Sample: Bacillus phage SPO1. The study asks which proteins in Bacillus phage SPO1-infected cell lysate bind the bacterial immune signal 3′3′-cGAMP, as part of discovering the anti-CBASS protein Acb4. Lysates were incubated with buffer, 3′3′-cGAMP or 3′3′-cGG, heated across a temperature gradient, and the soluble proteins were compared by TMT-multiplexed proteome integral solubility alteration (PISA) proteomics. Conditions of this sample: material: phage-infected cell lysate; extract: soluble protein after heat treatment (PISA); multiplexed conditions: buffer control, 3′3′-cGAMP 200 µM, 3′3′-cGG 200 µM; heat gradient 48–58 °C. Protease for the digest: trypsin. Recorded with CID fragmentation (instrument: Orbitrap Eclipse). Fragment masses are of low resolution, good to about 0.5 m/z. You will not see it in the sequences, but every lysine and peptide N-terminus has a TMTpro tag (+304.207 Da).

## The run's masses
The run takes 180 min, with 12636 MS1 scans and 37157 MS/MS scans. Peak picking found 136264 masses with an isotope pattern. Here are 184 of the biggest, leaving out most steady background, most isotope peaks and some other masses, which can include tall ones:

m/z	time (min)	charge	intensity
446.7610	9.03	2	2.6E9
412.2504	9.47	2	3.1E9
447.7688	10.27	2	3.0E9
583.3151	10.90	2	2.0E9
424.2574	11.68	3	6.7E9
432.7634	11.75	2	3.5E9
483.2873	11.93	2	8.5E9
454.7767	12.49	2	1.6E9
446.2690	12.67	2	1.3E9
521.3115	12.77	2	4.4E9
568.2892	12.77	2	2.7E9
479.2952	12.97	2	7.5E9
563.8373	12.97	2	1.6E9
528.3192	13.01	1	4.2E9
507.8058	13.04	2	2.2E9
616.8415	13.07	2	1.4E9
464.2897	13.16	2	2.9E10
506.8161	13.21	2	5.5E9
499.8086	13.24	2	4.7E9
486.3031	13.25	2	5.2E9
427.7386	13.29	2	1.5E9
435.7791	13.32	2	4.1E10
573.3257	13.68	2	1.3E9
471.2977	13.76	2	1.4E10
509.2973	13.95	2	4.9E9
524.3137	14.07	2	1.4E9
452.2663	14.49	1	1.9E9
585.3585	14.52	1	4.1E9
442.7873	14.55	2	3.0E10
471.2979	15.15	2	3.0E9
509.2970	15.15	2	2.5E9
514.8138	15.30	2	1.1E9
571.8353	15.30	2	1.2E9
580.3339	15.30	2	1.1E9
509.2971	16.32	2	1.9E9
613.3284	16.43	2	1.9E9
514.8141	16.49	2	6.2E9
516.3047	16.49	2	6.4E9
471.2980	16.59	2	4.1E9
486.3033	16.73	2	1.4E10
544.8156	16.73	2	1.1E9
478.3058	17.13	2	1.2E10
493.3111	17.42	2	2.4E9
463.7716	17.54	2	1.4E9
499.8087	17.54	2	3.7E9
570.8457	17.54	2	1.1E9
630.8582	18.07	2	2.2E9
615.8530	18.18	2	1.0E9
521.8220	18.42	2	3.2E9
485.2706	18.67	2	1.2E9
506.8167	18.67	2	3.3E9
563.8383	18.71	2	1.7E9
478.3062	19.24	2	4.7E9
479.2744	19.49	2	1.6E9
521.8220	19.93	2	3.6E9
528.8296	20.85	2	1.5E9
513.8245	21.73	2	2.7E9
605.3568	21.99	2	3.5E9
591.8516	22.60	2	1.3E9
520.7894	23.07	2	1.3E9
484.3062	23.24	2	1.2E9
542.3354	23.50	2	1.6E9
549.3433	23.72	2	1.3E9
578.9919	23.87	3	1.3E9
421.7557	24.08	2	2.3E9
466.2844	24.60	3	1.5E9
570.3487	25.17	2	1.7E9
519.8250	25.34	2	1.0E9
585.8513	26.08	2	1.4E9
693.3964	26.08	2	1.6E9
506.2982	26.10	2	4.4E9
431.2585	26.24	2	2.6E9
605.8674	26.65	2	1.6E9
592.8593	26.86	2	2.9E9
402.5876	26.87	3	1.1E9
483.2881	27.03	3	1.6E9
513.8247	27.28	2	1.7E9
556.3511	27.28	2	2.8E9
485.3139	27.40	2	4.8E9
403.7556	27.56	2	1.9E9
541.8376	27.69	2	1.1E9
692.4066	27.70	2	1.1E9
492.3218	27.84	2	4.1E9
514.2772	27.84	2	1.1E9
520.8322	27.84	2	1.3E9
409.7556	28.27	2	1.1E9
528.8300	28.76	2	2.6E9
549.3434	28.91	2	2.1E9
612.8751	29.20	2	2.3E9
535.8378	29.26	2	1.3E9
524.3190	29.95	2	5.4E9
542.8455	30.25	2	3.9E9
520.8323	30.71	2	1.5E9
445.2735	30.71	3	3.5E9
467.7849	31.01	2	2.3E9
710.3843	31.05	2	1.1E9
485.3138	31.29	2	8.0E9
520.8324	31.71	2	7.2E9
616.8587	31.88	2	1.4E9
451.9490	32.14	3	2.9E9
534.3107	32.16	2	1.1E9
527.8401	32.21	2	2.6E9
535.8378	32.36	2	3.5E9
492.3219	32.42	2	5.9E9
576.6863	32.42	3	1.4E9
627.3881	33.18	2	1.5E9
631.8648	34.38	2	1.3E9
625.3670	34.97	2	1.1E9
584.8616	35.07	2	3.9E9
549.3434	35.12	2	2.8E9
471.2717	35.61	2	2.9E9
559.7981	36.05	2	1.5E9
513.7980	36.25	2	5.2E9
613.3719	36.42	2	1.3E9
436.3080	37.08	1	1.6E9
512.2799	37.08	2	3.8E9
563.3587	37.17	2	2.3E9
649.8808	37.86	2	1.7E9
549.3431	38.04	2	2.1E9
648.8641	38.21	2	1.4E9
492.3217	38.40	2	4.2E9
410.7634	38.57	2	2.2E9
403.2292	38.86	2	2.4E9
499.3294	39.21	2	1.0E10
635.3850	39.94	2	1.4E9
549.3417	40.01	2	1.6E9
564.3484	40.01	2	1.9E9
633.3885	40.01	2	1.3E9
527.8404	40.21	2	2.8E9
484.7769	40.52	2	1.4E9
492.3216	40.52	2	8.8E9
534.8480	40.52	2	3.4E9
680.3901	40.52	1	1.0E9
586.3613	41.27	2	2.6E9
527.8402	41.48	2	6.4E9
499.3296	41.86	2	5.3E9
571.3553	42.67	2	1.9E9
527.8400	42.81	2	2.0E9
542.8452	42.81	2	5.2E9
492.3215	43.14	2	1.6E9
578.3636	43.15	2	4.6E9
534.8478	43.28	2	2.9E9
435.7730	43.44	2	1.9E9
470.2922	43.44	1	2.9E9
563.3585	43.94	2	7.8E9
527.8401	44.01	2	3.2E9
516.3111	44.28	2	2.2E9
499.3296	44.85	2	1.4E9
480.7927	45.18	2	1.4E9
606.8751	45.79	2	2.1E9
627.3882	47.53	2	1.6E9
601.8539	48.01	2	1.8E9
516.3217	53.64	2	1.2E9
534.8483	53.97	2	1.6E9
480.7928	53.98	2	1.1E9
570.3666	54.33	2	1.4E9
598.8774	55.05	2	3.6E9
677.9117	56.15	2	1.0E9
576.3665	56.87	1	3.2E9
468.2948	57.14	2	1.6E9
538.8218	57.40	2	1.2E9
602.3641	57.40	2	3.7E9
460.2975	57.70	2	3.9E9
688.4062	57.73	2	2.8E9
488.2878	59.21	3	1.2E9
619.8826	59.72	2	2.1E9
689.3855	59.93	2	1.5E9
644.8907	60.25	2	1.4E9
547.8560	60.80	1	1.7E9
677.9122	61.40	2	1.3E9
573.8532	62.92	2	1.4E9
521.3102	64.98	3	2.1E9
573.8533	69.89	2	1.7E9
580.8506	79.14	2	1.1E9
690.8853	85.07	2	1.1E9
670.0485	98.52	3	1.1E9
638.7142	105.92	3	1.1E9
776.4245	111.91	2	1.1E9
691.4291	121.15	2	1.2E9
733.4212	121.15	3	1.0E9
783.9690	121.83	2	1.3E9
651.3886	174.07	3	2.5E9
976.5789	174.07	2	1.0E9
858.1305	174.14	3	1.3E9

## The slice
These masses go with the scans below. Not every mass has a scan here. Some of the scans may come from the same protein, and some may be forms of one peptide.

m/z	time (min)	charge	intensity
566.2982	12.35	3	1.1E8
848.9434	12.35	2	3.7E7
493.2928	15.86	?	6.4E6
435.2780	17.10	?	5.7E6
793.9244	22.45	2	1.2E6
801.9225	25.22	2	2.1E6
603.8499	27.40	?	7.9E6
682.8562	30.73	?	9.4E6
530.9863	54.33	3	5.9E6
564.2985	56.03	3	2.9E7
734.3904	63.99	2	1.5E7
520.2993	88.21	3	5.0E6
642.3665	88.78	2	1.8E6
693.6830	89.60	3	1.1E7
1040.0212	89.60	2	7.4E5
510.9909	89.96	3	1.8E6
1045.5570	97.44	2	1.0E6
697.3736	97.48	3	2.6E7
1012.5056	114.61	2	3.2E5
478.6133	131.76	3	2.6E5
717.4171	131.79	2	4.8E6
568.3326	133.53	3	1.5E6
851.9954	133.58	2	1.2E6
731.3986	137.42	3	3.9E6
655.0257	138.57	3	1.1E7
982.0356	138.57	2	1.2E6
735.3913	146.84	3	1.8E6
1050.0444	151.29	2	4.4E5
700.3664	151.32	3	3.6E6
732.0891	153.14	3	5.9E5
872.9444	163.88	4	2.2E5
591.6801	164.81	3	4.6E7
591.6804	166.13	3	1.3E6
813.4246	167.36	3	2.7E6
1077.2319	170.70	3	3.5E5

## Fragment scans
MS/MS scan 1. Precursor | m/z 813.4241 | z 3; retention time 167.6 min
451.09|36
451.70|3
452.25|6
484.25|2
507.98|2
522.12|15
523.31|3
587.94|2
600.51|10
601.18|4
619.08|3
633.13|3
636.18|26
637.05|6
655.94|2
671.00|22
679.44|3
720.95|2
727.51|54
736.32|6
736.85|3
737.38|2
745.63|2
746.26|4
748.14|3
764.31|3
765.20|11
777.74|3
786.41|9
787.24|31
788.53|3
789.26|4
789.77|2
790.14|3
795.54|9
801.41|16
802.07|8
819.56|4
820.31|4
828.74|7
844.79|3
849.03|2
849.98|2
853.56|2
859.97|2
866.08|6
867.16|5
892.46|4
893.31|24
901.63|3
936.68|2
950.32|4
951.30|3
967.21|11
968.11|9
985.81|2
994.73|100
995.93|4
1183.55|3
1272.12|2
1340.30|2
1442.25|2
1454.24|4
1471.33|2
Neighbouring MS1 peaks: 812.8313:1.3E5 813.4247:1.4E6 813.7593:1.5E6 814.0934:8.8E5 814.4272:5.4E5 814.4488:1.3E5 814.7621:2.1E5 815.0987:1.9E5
Fragment matches:
mz,ion
451.09,y1
522.12,y2
523.31,y2 isotope
600.51,b7++
636.18,y3
637.05,y3 isotope
671.00,b9-H2O++ or b9-NH3++
727.51,b10-H2O++
736.32,b10++
765.20,y4
787.24,b11++
893.31,b13-H2O++ or b13-NH3++
967.21,y6
994.73,b15++
Peptide candidates: {"EM[Oxidation]TFEEIASITTENAK": "fairly high"}

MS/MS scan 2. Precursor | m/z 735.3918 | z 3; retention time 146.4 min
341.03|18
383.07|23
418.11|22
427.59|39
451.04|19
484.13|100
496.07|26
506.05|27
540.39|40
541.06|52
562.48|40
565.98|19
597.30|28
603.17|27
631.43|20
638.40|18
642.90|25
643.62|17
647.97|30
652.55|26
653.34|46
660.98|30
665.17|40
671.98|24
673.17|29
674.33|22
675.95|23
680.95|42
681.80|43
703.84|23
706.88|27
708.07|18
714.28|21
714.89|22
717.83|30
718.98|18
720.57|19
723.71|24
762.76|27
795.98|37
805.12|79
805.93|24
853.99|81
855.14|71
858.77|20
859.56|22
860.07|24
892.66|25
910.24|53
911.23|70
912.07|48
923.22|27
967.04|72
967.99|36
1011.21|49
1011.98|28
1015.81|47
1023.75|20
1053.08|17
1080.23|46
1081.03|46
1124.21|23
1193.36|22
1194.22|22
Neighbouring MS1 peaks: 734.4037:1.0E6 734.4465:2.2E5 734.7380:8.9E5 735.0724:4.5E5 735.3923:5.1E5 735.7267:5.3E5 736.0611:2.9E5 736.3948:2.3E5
Fragment matches:
mz,ion
341.03,y6++
383.07,y3
496.07,y4
506.05,y9++
562.48,y10++
597.30,b8++
647.97,b9++
675.95,y12++
680.95,y6
706.88,b4
795.98,y7
853.99,b5
892.66,y16++
910.24,y8
911.23,b14++
967.04,b6
967.99,b6 isotope
1011.21,y9
1015.81,b16++
1080.23,b7
1124.21,y10
1193.36,b8
Peptide candidates: {"DTEGFLLLTNDGQLAHR": "high"}

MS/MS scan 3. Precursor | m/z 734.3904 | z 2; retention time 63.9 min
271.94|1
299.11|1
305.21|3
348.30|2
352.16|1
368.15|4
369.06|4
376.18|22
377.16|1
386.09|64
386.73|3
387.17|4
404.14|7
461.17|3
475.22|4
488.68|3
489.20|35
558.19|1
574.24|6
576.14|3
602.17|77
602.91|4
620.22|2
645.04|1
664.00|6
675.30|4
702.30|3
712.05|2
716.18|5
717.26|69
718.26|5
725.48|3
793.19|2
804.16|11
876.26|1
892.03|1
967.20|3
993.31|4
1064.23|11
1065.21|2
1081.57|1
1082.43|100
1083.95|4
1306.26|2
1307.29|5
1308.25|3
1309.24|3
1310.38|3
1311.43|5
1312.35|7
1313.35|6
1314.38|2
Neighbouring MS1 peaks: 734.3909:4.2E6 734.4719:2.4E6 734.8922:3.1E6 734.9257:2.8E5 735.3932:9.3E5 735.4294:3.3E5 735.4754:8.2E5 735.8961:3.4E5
Fragment matches:
mz,ion
368.15,y3-H2O
376.18,a1
386.09,y3
404.14,b1
475.22,b2
558.19,b3-H2O
576.14,b3
675.30,b4
793.19,y6
804.16,b5
993.31,y8
1064.23,y9
1065.21,y9 isotope
1082.43,b7
Peptide candidates: {"VATVEYDPNR": "high"}

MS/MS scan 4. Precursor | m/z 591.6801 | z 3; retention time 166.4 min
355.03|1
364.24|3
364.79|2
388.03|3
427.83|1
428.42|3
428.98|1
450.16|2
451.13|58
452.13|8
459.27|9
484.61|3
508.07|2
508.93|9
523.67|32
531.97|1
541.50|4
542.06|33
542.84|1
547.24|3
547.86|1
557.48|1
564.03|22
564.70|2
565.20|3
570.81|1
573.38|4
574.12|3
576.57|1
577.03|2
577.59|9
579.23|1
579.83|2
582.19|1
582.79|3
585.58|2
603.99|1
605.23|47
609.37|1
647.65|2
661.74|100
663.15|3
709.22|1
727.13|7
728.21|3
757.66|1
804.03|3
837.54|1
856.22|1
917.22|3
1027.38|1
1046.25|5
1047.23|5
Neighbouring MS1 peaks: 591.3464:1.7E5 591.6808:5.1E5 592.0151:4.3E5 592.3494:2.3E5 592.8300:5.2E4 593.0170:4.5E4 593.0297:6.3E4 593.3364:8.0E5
Fragment matches:
mz,ion
364.24,y3++
428.42,y4++
450.16,b5-H2O++
451.13,y1
452.13,y1 isotope
459.27,b5++
523.67,b6++
564.03,y2
605.23,b7++
661.74,b8++
727.13,y3
728.21,y3 isotope
804.03,b4
917.22,b5
1046.25,b6
Peptide candidates: {"LEQELEYLK": "high"}

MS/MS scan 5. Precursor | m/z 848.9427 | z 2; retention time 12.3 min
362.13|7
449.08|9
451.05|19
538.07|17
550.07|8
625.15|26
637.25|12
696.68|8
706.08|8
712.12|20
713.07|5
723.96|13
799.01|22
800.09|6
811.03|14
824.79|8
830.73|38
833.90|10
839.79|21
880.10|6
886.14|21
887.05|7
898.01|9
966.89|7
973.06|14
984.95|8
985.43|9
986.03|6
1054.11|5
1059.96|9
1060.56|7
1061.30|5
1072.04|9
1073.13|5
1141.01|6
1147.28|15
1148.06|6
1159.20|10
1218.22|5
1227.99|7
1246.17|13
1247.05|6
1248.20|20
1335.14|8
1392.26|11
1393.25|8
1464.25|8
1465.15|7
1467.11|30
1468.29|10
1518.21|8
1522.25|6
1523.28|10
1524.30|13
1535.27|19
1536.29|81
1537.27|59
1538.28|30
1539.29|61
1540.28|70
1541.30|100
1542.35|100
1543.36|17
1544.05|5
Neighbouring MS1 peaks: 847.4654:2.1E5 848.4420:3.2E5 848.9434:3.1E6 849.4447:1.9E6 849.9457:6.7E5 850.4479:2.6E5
Fragment matches:
mz,ion
362.13,b1
449.08,b2
451.05,y1
538.07,y2
550.07,b3
625.15,y3
637.25,b4
706.08,b5-H2O
712.12,y4
713.07,y4 isotope
723.96,b5
799.01,y5
800.09,y5 isotope
811.03,b6
839.79,prec-H2O++
880.10,b7-H2O
886.14,y6
887.05,y6 isotope
898.01,b7
973.06,y7
1054.11,b9-H2O
1072.04,b9
1073.13,b9 isotope
1147.28,y9
1159.20,b10
1218.22,a11
1246.17,b11
1247.05,b11 isotope
1248.20,y10
Peptide candidates: {"GSTSSSSSSSSK": "high"}

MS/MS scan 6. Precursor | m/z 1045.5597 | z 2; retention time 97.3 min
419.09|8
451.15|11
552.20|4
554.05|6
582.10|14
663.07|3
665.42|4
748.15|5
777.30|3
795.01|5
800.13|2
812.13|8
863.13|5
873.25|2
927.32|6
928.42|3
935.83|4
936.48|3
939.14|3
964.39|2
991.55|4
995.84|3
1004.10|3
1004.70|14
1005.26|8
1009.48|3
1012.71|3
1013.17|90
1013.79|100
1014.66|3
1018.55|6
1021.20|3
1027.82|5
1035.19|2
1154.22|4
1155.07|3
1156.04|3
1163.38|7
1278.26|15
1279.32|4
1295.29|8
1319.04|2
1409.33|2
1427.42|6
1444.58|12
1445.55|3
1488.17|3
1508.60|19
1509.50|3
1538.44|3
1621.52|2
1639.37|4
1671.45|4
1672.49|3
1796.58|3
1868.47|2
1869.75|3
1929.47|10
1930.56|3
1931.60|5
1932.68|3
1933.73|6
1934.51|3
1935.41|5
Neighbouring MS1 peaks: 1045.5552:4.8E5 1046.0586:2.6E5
Fragment matches:
mz,ion
419.09,b1
451.15,y1
552.20,y2
554.05,a2
582.10,b2
812.13,y4
927.32,y5
928.42,y5 isotope
1163.38,b7
1278.26,b8
1279.32,b8 isotope
1508.60,y10
1509.50,y10 isotope
1538.44,b10
1621.52,b11-H2O
Peptide candidates: {"NYPQEVQDM[Oxidation]ITK": "high"}

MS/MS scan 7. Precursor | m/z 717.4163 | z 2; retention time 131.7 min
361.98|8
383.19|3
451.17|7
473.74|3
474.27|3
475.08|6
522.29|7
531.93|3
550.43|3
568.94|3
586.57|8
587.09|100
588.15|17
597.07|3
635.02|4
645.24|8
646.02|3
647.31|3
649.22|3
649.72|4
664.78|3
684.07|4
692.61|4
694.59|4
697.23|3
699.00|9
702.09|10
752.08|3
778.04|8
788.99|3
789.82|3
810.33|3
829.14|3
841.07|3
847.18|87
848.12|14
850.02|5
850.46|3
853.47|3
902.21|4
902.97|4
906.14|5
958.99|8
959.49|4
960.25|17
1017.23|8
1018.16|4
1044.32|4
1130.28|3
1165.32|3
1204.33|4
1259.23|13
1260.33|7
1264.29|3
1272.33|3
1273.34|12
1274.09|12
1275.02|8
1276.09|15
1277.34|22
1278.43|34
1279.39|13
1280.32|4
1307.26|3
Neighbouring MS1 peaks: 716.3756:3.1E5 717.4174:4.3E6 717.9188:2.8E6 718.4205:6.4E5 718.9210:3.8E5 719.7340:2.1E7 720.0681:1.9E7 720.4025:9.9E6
Fragment matches:
mz,ion
361.98,b1
475.08,b2
587.09,y5
588.15,y5 isotope
645.24,b4
684.07,y6-H2O
702.09,y6
829.14,b6-H2O
847.18,b6
848.12,b6 isotope
902.21,y8
960.25,b7
1017.23,b8
1018.16,b8 isotope
1130.28,b9
1259.23,b10
1260.33,b10 isotope
Peptide candidates: {"GLGLSDIGLER": "high"}

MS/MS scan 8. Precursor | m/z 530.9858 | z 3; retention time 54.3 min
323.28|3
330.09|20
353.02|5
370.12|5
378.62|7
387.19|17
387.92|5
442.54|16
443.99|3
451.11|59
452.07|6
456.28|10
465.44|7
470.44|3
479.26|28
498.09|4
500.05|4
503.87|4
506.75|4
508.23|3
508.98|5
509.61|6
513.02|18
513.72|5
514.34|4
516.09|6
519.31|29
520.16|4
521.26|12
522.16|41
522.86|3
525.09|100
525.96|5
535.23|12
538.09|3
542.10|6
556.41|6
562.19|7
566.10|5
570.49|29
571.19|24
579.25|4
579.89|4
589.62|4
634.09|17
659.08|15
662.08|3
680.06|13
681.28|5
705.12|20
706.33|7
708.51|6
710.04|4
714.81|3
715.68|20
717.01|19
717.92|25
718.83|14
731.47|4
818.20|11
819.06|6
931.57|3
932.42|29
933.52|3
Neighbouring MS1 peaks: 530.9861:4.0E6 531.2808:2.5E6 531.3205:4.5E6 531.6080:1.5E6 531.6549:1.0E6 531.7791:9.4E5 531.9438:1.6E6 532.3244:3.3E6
Fragment matches:
mz,ion
330.09,y3++
387.19,y4++
451.11,y1
452.07,y1 isotope
479.26,y6++
522.16,y2
525.09,prec-H2O+++
535.23,b7++
570.49,b8++
634.09,b3
659.08,y3
705.12,b4
818.20,b5
819.06,b5 isotope
932.42,b6
933.52,b6 isotope
Peptide candidates: {"TVEAINHAK": "high"}

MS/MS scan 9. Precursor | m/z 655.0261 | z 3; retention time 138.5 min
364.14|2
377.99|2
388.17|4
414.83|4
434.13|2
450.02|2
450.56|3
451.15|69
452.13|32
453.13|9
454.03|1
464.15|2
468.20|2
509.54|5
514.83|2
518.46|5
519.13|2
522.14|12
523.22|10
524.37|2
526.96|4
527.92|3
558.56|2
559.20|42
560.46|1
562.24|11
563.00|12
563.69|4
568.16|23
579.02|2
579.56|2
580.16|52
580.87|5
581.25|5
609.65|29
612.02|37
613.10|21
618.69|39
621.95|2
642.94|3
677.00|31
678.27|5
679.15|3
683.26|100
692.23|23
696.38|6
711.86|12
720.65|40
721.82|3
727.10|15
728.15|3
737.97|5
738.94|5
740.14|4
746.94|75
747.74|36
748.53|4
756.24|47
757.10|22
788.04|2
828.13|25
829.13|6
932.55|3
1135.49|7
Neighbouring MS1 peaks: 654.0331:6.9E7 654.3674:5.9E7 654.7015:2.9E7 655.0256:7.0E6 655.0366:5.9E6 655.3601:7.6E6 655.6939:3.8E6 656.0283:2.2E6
Fragment matches:
mz,ion
451.15,y1
468.20,b5++
559.20,b7-H2O++
562.24,y2-H2O
563.00,y2-NH3
568.16,b7++
580.16,y2
609.65,b8-H2O++
618.69,b8++
683.26,b9-H2O++
692.23,b9++
727.10,y3
728.15,y3 isotope
828.13,y4
829.13,y4 isotope
1135.49,b7
Peptide candidates: {"EPEQFTVTFEK": "high"}

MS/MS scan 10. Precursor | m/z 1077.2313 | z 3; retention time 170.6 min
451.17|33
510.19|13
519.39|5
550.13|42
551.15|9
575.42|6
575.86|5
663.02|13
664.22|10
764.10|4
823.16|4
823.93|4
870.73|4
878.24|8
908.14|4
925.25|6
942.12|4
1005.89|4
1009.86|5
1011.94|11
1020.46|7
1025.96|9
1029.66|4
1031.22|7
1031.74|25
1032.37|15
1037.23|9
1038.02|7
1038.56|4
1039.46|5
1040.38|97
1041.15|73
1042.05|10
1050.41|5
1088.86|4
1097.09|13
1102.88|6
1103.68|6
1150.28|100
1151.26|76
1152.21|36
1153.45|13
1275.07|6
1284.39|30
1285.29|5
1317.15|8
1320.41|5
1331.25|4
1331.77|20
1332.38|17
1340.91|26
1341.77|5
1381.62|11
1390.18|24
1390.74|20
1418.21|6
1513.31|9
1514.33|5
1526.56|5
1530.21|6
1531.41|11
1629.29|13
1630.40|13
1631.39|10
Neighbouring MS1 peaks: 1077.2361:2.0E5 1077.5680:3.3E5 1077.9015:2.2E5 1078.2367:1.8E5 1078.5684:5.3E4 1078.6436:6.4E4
Fragment matches:
mz,ion
451.17,y1
550.13,y2
551.15,y2 isotope
663.02,y3
764.10,y4
823.16,b4
878.24,y5
925.25,y13-H2O++
1031.74,y15-NH3++ or y15-H2O++
1037.23,b6
1040.38,y15++
1097.09,y16++
1102.88,b16++
1150.28,b7
1151.26,b7 isotope
1275.07,b19-H2O++
1284.39,b19++
1340.91,b20++
1390.18,b21++
Peptide candidates: {"EM[Oxidation]ELTLIPDQDTQEQIM[Oxidation]NTIVK": "high"}

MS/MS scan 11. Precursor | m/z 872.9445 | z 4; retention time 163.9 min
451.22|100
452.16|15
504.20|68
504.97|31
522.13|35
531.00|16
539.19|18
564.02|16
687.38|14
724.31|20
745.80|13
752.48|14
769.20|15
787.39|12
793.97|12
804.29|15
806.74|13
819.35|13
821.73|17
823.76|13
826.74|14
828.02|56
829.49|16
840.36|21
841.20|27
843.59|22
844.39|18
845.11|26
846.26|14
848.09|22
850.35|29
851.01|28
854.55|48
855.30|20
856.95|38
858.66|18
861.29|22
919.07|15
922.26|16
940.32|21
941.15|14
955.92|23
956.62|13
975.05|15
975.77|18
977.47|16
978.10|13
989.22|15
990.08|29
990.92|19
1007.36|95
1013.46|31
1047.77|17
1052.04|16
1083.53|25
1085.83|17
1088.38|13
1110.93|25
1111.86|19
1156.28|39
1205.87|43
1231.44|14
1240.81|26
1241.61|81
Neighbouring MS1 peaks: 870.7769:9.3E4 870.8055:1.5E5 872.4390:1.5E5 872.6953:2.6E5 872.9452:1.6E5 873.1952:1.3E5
Fragment matches:
mz,ion
451.22,y1
452.16,y1 isotope
504.20,y2-H2O or y7++
522.13,y2
724.31,y4
850.35,b5-H2O
861.29,y14++
940.32,b14++
975.77,b15++
1007.36,y7
1085.83,y18++
1088.38,b7
1156.28,b18++
1205.87,b19++
Peptide candidates: {"ANNYTGYTQGDYNLAFNVVAPGETTAK selected as M+1": "medium", "ANNYTGYTQGDYNLAFN[Deamidated]VVAPGETTAK": "very low"}
The extra dalton could be deamidation or an isotope peak.

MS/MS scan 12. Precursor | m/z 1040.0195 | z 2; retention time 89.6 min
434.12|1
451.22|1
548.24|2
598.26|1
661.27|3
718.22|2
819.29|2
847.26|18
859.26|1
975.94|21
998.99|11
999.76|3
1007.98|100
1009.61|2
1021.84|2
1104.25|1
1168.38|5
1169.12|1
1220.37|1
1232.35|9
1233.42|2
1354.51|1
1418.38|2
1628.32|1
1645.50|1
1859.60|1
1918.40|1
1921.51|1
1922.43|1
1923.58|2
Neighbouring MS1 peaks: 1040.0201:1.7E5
Fragment matches:
mz,ion
451.22,y1
548.24,b2
598.26,y2
661.27,b3
718.22,b4
847.26,b5
859.26,y4
1220.37,b8
1232.35,y7
1233.42,y7 isotope
1418.38,y9
Peptide candidates: {"ENLGEPM[Oxidation]ENM[Oxidation]FK": "high"}

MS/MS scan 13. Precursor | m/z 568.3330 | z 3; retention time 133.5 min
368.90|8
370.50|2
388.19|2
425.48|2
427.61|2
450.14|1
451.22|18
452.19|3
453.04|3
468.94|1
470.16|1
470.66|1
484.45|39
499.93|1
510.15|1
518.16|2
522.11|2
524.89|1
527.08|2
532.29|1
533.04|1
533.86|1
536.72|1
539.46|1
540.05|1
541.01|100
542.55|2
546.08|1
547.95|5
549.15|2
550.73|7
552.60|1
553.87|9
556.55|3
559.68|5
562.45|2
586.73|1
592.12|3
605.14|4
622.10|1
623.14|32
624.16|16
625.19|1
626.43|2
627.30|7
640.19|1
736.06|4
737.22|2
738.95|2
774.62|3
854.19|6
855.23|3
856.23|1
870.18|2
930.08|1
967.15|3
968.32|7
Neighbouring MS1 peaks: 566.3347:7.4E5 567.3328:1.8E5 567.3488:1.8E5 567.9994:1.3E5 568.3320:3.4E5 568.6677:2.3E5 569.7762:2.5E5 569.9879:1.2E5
Fragment matches:
mz,ion
451.22,y1
452.19,y1 isotope
484.45,b6++
541.01,a2 or b7++
605.14,y3-H2O
623.14,y3
624.16,y3 isotope
736.06,y4
737.22,y4 isotope
854.19,b5
855.23,b5 isotope
967.15,b6
Peptide candidates: {"TYAVDIIGDK": "high"}

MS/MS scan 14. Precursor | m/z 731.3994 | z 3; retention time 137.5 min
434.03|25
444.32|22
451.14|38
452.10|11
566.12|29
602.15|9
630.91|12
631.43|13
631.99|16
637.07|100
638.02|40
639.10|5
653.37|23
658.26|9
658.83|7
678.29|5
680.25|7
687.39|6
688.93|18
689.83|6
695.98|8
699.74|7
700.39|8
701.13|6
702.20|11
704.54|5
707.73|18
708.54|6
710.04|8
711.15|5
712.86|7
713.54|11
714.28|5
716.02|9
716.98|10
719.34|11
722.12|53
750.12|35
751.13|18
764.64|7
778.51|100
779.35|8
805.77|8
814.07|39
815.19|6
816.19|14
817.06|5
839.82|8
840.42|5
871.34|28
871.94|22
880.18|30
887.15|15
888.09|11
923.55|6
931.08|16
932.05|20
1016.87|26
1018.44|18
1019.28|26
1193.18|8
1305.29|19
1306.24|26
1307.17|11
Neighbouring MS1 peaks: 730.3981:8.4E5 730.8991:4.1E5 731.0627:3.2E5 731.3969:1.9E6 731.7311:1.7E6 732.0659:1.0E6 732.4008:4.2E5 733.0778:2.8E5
Fragment matches:
mz,ion
434.03,b1 or y1-NH3
444.32,y5++
451.14,y1
452.10,y1 isotope
566.12,y2
602.15,b3
631.43,y8++
637.07,y3
638.02,y3 isotope
653.37,b9++
688.93,y9++
701.13,b4
722.12,b10++
750.12,y4
751.13,y4 isotope
778.51,b11++
814.07,b12++
816.19,b5
817.06,b5 isotope
871.34,b13++
880.18,y13++
887.15,y5
888.09,y5 isotope
931.08,b6
1305.29,b9
Peptide candidates: {"EPAVDDFNLHIADK": "high"}

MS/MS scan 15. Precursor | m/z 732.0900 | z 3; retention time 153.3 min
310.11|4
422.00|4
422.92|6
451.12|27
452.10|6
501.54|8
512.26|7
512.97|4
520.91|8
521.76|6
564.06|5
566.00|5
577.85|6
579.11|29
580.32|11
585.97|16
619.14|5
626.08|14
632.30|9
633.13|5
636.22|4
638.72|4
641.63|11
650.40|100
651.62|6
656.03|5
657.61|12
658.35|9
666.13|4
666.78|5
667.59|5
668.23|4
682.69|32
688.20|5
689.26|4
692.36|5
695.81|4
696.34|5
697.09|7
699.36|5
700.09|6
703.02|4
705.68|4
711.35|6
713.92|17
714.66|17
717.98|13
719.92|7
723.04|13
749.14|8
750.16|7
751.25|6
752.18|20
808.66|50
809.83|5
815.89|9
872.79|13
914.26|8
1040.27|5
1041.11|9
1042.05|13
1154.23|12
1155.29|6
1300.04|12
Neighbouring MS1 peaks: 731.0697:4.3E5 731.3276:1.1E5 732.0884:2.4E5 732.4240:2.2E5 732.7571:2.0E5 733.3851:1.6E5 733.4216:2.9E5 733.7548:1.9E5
Fragment matches:
mz,ion
451.12,y1
452.10,y1 isotope
579.11,y2
657.61,b10-H2O++
666.78,b10++
692.36,y3
714.66,b11-H2O++ or b11-NH3++
723.04,b11++
749.14,y4
752.18,b12++
808.66,b13++
872.79,b14++
Peptide candidates: {"DIQIEVADSGIGIQK": "fairly high"}

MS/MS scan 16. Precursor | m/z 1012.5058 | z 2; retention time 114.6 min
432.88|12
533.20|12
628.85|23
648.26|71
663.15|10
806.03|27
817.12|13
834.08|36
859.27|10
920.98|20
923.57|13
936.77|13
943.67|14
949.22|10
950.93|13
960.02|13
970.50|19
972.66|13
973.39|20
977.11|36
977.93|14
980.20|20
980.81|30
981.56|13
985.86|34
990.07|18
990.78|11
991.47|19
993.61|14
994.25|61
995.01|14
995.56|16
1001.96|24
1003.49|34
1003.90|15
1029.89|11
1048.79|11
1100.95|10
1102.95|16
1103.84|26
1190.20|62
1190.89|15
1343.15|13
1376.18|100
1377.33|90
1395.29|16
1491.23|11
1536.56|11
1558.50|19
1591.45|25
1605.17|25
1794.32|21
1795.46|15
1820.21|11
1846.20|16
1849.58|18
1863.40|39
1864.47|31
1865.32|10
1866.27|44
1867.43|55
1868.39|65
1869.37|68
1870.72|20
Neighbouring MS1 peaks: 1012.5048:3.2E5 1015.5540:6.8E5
Fragment matches:
mz,ion
533.20,b2
628.85,y5
648.26,b3
806.03,a5
817.12,b5-NH3
834.08,b5
920.98,b6
1003.49,prec-H2O++
1190.20,y10
1395.29,b10
1491.23,y13
1558.50,b11
1849.58,b14
Peptide candidates: {"NNDSVSTPYIYSGFR": "high"}

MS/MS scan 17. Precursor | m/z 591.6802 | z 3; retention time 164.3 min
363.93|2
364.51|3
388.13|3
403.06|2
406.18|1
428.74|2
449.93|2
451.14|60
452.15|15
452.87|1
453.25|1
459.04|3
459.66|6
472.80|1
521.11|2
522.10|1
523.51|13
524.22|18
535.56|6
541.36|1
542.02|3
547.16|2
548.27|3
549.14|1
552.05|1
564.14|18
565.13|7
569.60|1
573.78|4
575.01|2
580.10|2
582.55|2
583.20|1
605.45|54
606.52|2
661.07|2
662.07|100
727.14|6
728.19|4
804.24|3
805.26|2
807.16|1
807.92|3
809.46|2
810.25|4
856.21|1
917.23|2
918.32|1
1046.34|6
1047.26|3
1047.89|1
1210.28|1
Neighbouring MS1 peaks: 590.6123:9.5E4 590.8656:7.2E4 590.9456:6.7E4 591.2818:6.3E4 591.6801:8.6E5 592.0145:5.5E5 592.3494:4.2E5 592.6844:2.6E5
Same precursor as scan 4, but 2 min earlier. Recurring here: scan 4's b4, b5++, b6, b7++, b8++, y1, y2 and y3.
Fragment matches:
mz,ion
403.06,b4++
451.14,y1
452.15,y1 isotope
459.04,b5++
524.22,b6++
547.16,b2
564.14,y2
565.13,y2 isotope
605.45,b7++
662.07,b8++
727.14,y3
804.24,b4
1046.34,b6
1047.26,b6 isotope
Peptide candidates: {"LEQELEYLK": "high"}

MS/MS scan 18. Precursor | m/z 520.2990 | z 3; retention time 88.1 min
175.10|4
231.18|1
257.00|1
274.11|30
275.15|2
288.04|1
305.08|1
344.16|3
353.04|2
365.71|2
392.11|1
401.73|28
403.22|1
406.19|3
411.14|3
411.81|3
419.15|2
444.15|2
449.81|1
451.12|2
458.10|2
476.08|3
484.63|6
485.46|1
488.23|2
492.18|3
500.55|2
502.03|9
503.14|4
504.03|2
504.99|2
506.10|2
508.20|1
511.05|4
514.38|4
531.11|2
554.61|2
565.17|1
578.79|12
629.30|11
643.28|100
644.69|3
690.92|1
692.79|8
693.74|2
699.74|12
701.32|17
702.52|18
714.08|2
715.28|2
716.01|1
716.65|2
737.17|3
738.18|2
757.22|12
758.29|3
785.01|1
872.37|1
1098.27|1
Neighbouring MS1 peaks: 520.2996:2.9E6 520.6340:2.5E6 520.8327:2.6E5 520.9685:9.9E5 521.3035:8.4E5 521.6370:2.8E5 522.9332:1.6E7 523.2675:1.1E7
Fragment matches:
mz,ion
175.10,y1
274.11,y2
344.16,b3++
401.73,b4++
492.18,y8-H2O++
578.79,b7++
643.28,b8++
692.79,b9++
757.22,y6
758.29,y6 isotope
Peptide candidates: {"RPEDIIQEVR": "high"}

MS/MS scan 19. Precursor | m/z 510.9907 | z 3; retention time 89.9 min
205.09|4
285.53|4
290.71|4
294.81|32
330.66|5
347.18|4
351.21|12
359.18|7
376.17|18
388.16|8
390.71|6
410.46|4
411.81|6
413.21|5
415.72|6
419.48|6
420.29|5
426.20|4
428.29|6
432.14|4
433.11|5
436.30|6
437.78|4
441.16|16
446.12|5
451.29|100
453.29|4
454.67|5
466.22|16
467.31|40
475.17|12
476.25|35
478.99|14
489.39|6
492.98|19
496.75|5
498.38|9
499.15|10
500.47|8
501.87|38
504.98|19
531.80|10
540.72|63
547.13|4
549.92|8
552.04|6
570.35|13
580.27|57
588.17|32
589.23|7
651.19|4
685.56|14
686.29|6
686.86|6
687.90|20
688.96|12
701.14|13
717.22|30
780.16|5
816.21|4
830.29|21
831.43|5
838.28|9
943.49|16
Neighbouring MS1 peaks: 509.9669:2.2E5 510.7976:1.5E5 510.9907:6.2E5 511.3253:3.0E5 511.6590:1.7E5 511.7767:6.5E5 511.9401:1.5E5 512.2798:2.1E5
Fragment matches:
mz,ion
294.81,y2++
330.66,b4++
351.21,y3++
359.18,b5++
415.72,b6++
436.30,y5++
451.29,y1
492.98,y6++
504.98,prec-H2O+++
531.80,b8-H2O++
540.72,b8++
547.13,b3
549.92,y8++
588.17,y2
589.23,y2 isotope
701.14,y3
717.22,b5
830.29,b6
831.43,b6 isotope
943.49,b7
Peptide candidates: {"QGGLGIIHK": "high"}

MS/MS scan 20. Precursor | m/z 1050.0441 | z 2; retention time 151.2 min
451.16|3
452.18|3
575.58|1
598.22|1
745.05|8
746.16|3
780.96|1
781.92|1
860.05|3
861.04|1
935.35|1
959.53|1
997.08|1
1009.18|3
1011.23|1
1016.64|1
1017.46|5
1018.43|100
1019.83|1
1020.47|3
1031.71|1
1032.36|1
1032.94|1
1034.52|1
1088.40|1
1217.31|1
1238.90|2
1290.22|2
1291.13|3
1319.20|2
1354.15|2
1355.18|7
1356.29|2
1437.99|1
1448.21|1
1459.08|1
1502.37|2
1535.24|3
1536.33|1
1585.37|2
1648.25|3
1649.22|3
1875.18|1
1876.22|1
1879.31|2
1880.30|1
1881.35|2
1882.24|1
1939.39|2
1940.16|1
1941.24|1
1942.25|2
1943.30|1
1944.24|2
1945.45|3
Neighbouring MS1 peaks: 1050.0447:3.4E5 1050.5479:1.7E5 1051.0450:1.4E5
Fragment matches:
mz,ion
451.16,y1
745.05,y3
746.16,y3 isotope
Peptide candidates: {"M[Oxidation]ISETEEVDFFK": "fairly high"}

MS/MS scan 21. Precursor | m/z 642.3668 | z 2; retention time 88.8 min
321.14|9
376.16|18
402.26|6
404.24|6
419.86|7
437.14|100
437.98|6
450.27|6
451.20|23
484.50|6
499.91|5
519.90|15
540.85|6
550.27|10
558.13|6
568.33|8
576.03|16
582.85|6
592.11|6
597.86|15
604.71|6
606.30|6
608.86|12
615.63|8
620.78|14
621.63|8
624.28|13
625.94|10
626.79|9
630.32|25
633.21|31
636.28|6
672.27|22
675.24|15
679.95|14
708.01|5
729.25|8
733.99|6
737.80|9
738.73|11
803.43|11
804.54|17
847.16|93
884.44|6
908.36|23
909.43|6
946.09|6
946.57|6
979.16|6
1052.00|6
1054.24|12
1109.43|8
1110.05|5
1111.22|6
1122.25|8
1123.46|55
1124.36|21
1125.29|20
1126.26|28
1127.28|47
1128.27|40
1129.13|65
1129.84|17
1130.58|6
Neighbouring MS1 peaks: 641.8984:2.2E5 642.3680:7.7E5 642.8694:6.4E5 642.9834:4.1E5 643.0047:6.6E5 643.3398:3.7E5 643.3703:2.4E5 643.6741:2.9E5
Fragment matches:
mz,ion
376.16,b1
437.14,y3
437.98,y3 isotope
558.13,b3-H2O
576.03,b3
592.11,y5-NH3
633.21,prec-H2O++
675.24,b4
847.16,b6
908.36,y8
909.43,y8 isotope
946.57,b7
1109.43,b8
Peptide candidates: {"ASIVGDVYR": "high"}

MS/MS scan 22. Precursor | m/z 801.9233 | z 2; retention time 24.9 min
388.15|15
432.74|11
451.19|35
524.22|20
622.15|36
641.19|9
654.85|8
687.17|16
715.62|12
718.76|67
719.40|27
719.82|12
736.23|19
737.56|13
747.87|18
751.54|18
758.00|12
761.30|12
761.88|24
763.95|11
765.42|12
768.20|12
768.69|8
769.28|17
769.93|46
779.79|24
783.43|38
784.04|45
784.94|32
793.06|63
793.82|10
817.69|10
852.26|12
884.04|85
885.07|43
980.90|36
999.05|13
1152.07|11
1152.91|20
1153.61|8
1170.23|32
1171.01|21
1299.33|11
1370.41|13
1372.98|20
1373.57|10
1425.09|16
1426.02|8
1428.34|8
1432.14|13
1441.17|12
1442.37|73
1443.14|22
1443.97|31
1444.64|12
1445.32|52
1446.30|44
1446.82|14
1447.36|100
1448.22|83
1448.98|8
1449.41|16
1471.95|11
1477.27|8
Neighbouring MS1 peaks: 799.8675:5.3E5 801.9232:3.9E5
Fragment matches:
mz,ion
451.19,y1
622.15,y3
719.40,b4
768.20,y4-NH3
793.06,prec-H2O++
884.04,y5
885.07,y5 isotope
1153.61,y8-NH3
1170.23,y8
Peptide candidates: {"QGNDVM[Dioxidation]GNK": "fairly high"}

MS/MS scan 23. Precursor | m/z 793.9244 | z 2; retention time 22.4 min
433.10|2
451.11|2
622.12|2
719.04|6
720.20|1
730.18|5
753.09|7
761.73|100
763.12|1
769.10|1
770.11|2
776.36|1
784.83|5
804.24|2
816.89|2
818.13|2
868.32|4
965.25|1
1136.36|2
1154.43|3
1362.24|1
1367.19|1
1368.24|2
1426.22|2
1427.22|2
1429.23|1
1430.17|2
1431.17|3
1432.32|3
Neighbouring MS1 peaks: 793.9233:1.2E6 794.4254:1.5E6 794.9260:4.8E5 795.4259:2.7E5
Compared with scan 22, this peptide measures about 16.00 Da lighter. Recurring here: scan 22's y1 and y3. Shifted by that mass: scan 22's y5 to 868.32, y8 to 1154.43.
Fragment matches:
mz,ion
451.11,y1
622.12,y3
784.83,prec-H2O++
818.13,b5
868.32,y5
1154.43,y8
Peptide candidates: {"QGNDVM[Oxidation]GNK": "fairly high"}

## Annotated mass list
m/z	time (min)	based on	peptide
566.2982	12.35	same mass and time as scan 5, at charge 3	GSTSSSSSSSSK
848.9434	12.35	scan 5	GSTSSSSSSSSK
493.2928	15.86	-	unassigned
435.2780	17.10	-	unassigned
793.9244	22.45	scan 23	QGNDVM[Oxidation]GNK
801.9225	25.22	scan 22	QGNDVM[Dioxidation]GNK
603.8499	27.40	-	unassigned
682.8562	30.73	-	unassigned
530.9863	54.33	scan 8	TVEAINHAK
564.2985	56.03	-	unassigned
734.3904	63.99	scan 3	VATVEYDPNR
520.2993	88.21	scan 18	RPEDIIQEVR
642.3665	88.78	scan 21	ASIVGDVYR
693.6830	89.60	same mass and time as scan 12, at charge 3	ENLGEPM[Oxidation]ENM[Oxidation]FK
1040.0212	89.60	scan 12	ENLGEPM[Oxidation]ENM[Oxidation]FK
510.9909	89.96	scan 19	QGGLGIIHK
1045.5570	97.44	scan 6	NYPQEVQDM[Oxidation]ITK
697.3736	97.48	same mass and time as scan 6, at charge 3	NYPQEVQDM[Oxidation]ITK
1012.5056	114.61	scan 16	NNDSVSTPYIYSGFR
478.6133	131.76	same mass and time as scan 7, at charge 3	GLGLSDIGLER
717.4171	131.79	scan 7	GLGLSDIGLER
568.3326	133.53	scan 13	TYAVDIIGDK
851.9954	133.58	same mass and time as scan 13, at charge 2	TYAVDIIGDK
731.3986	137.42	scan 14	EPAVDDFNLHIADK
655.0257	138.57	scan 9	EPEQFTVTFEK
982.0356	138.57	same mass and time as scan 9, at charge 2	EPEQFTVTFEK
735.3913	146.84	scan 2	DTEGFLLLTNDGQLAHR
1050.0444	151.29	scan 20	M[Oxidation]ISETEEVDFFK
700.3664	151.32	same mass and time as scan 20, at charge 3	M[Oxidation]ISETEEVDFFK
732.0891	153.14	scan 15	DIQIEVADSGIGIQK
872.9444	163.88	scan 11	ANNYTGYTQGDYNLAFNVVAPGETTAK selected as M+1 (uncertain)
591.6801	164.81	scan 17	LEQELEYLK
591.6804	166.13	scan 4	LEQELEYLK
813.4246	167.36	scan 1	EM[Oxidation]TFEEIASITTENAK
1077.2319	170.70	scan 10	EM[Oxidation]ELTLIPDQDTQEQIM[Oxidation]NTIVK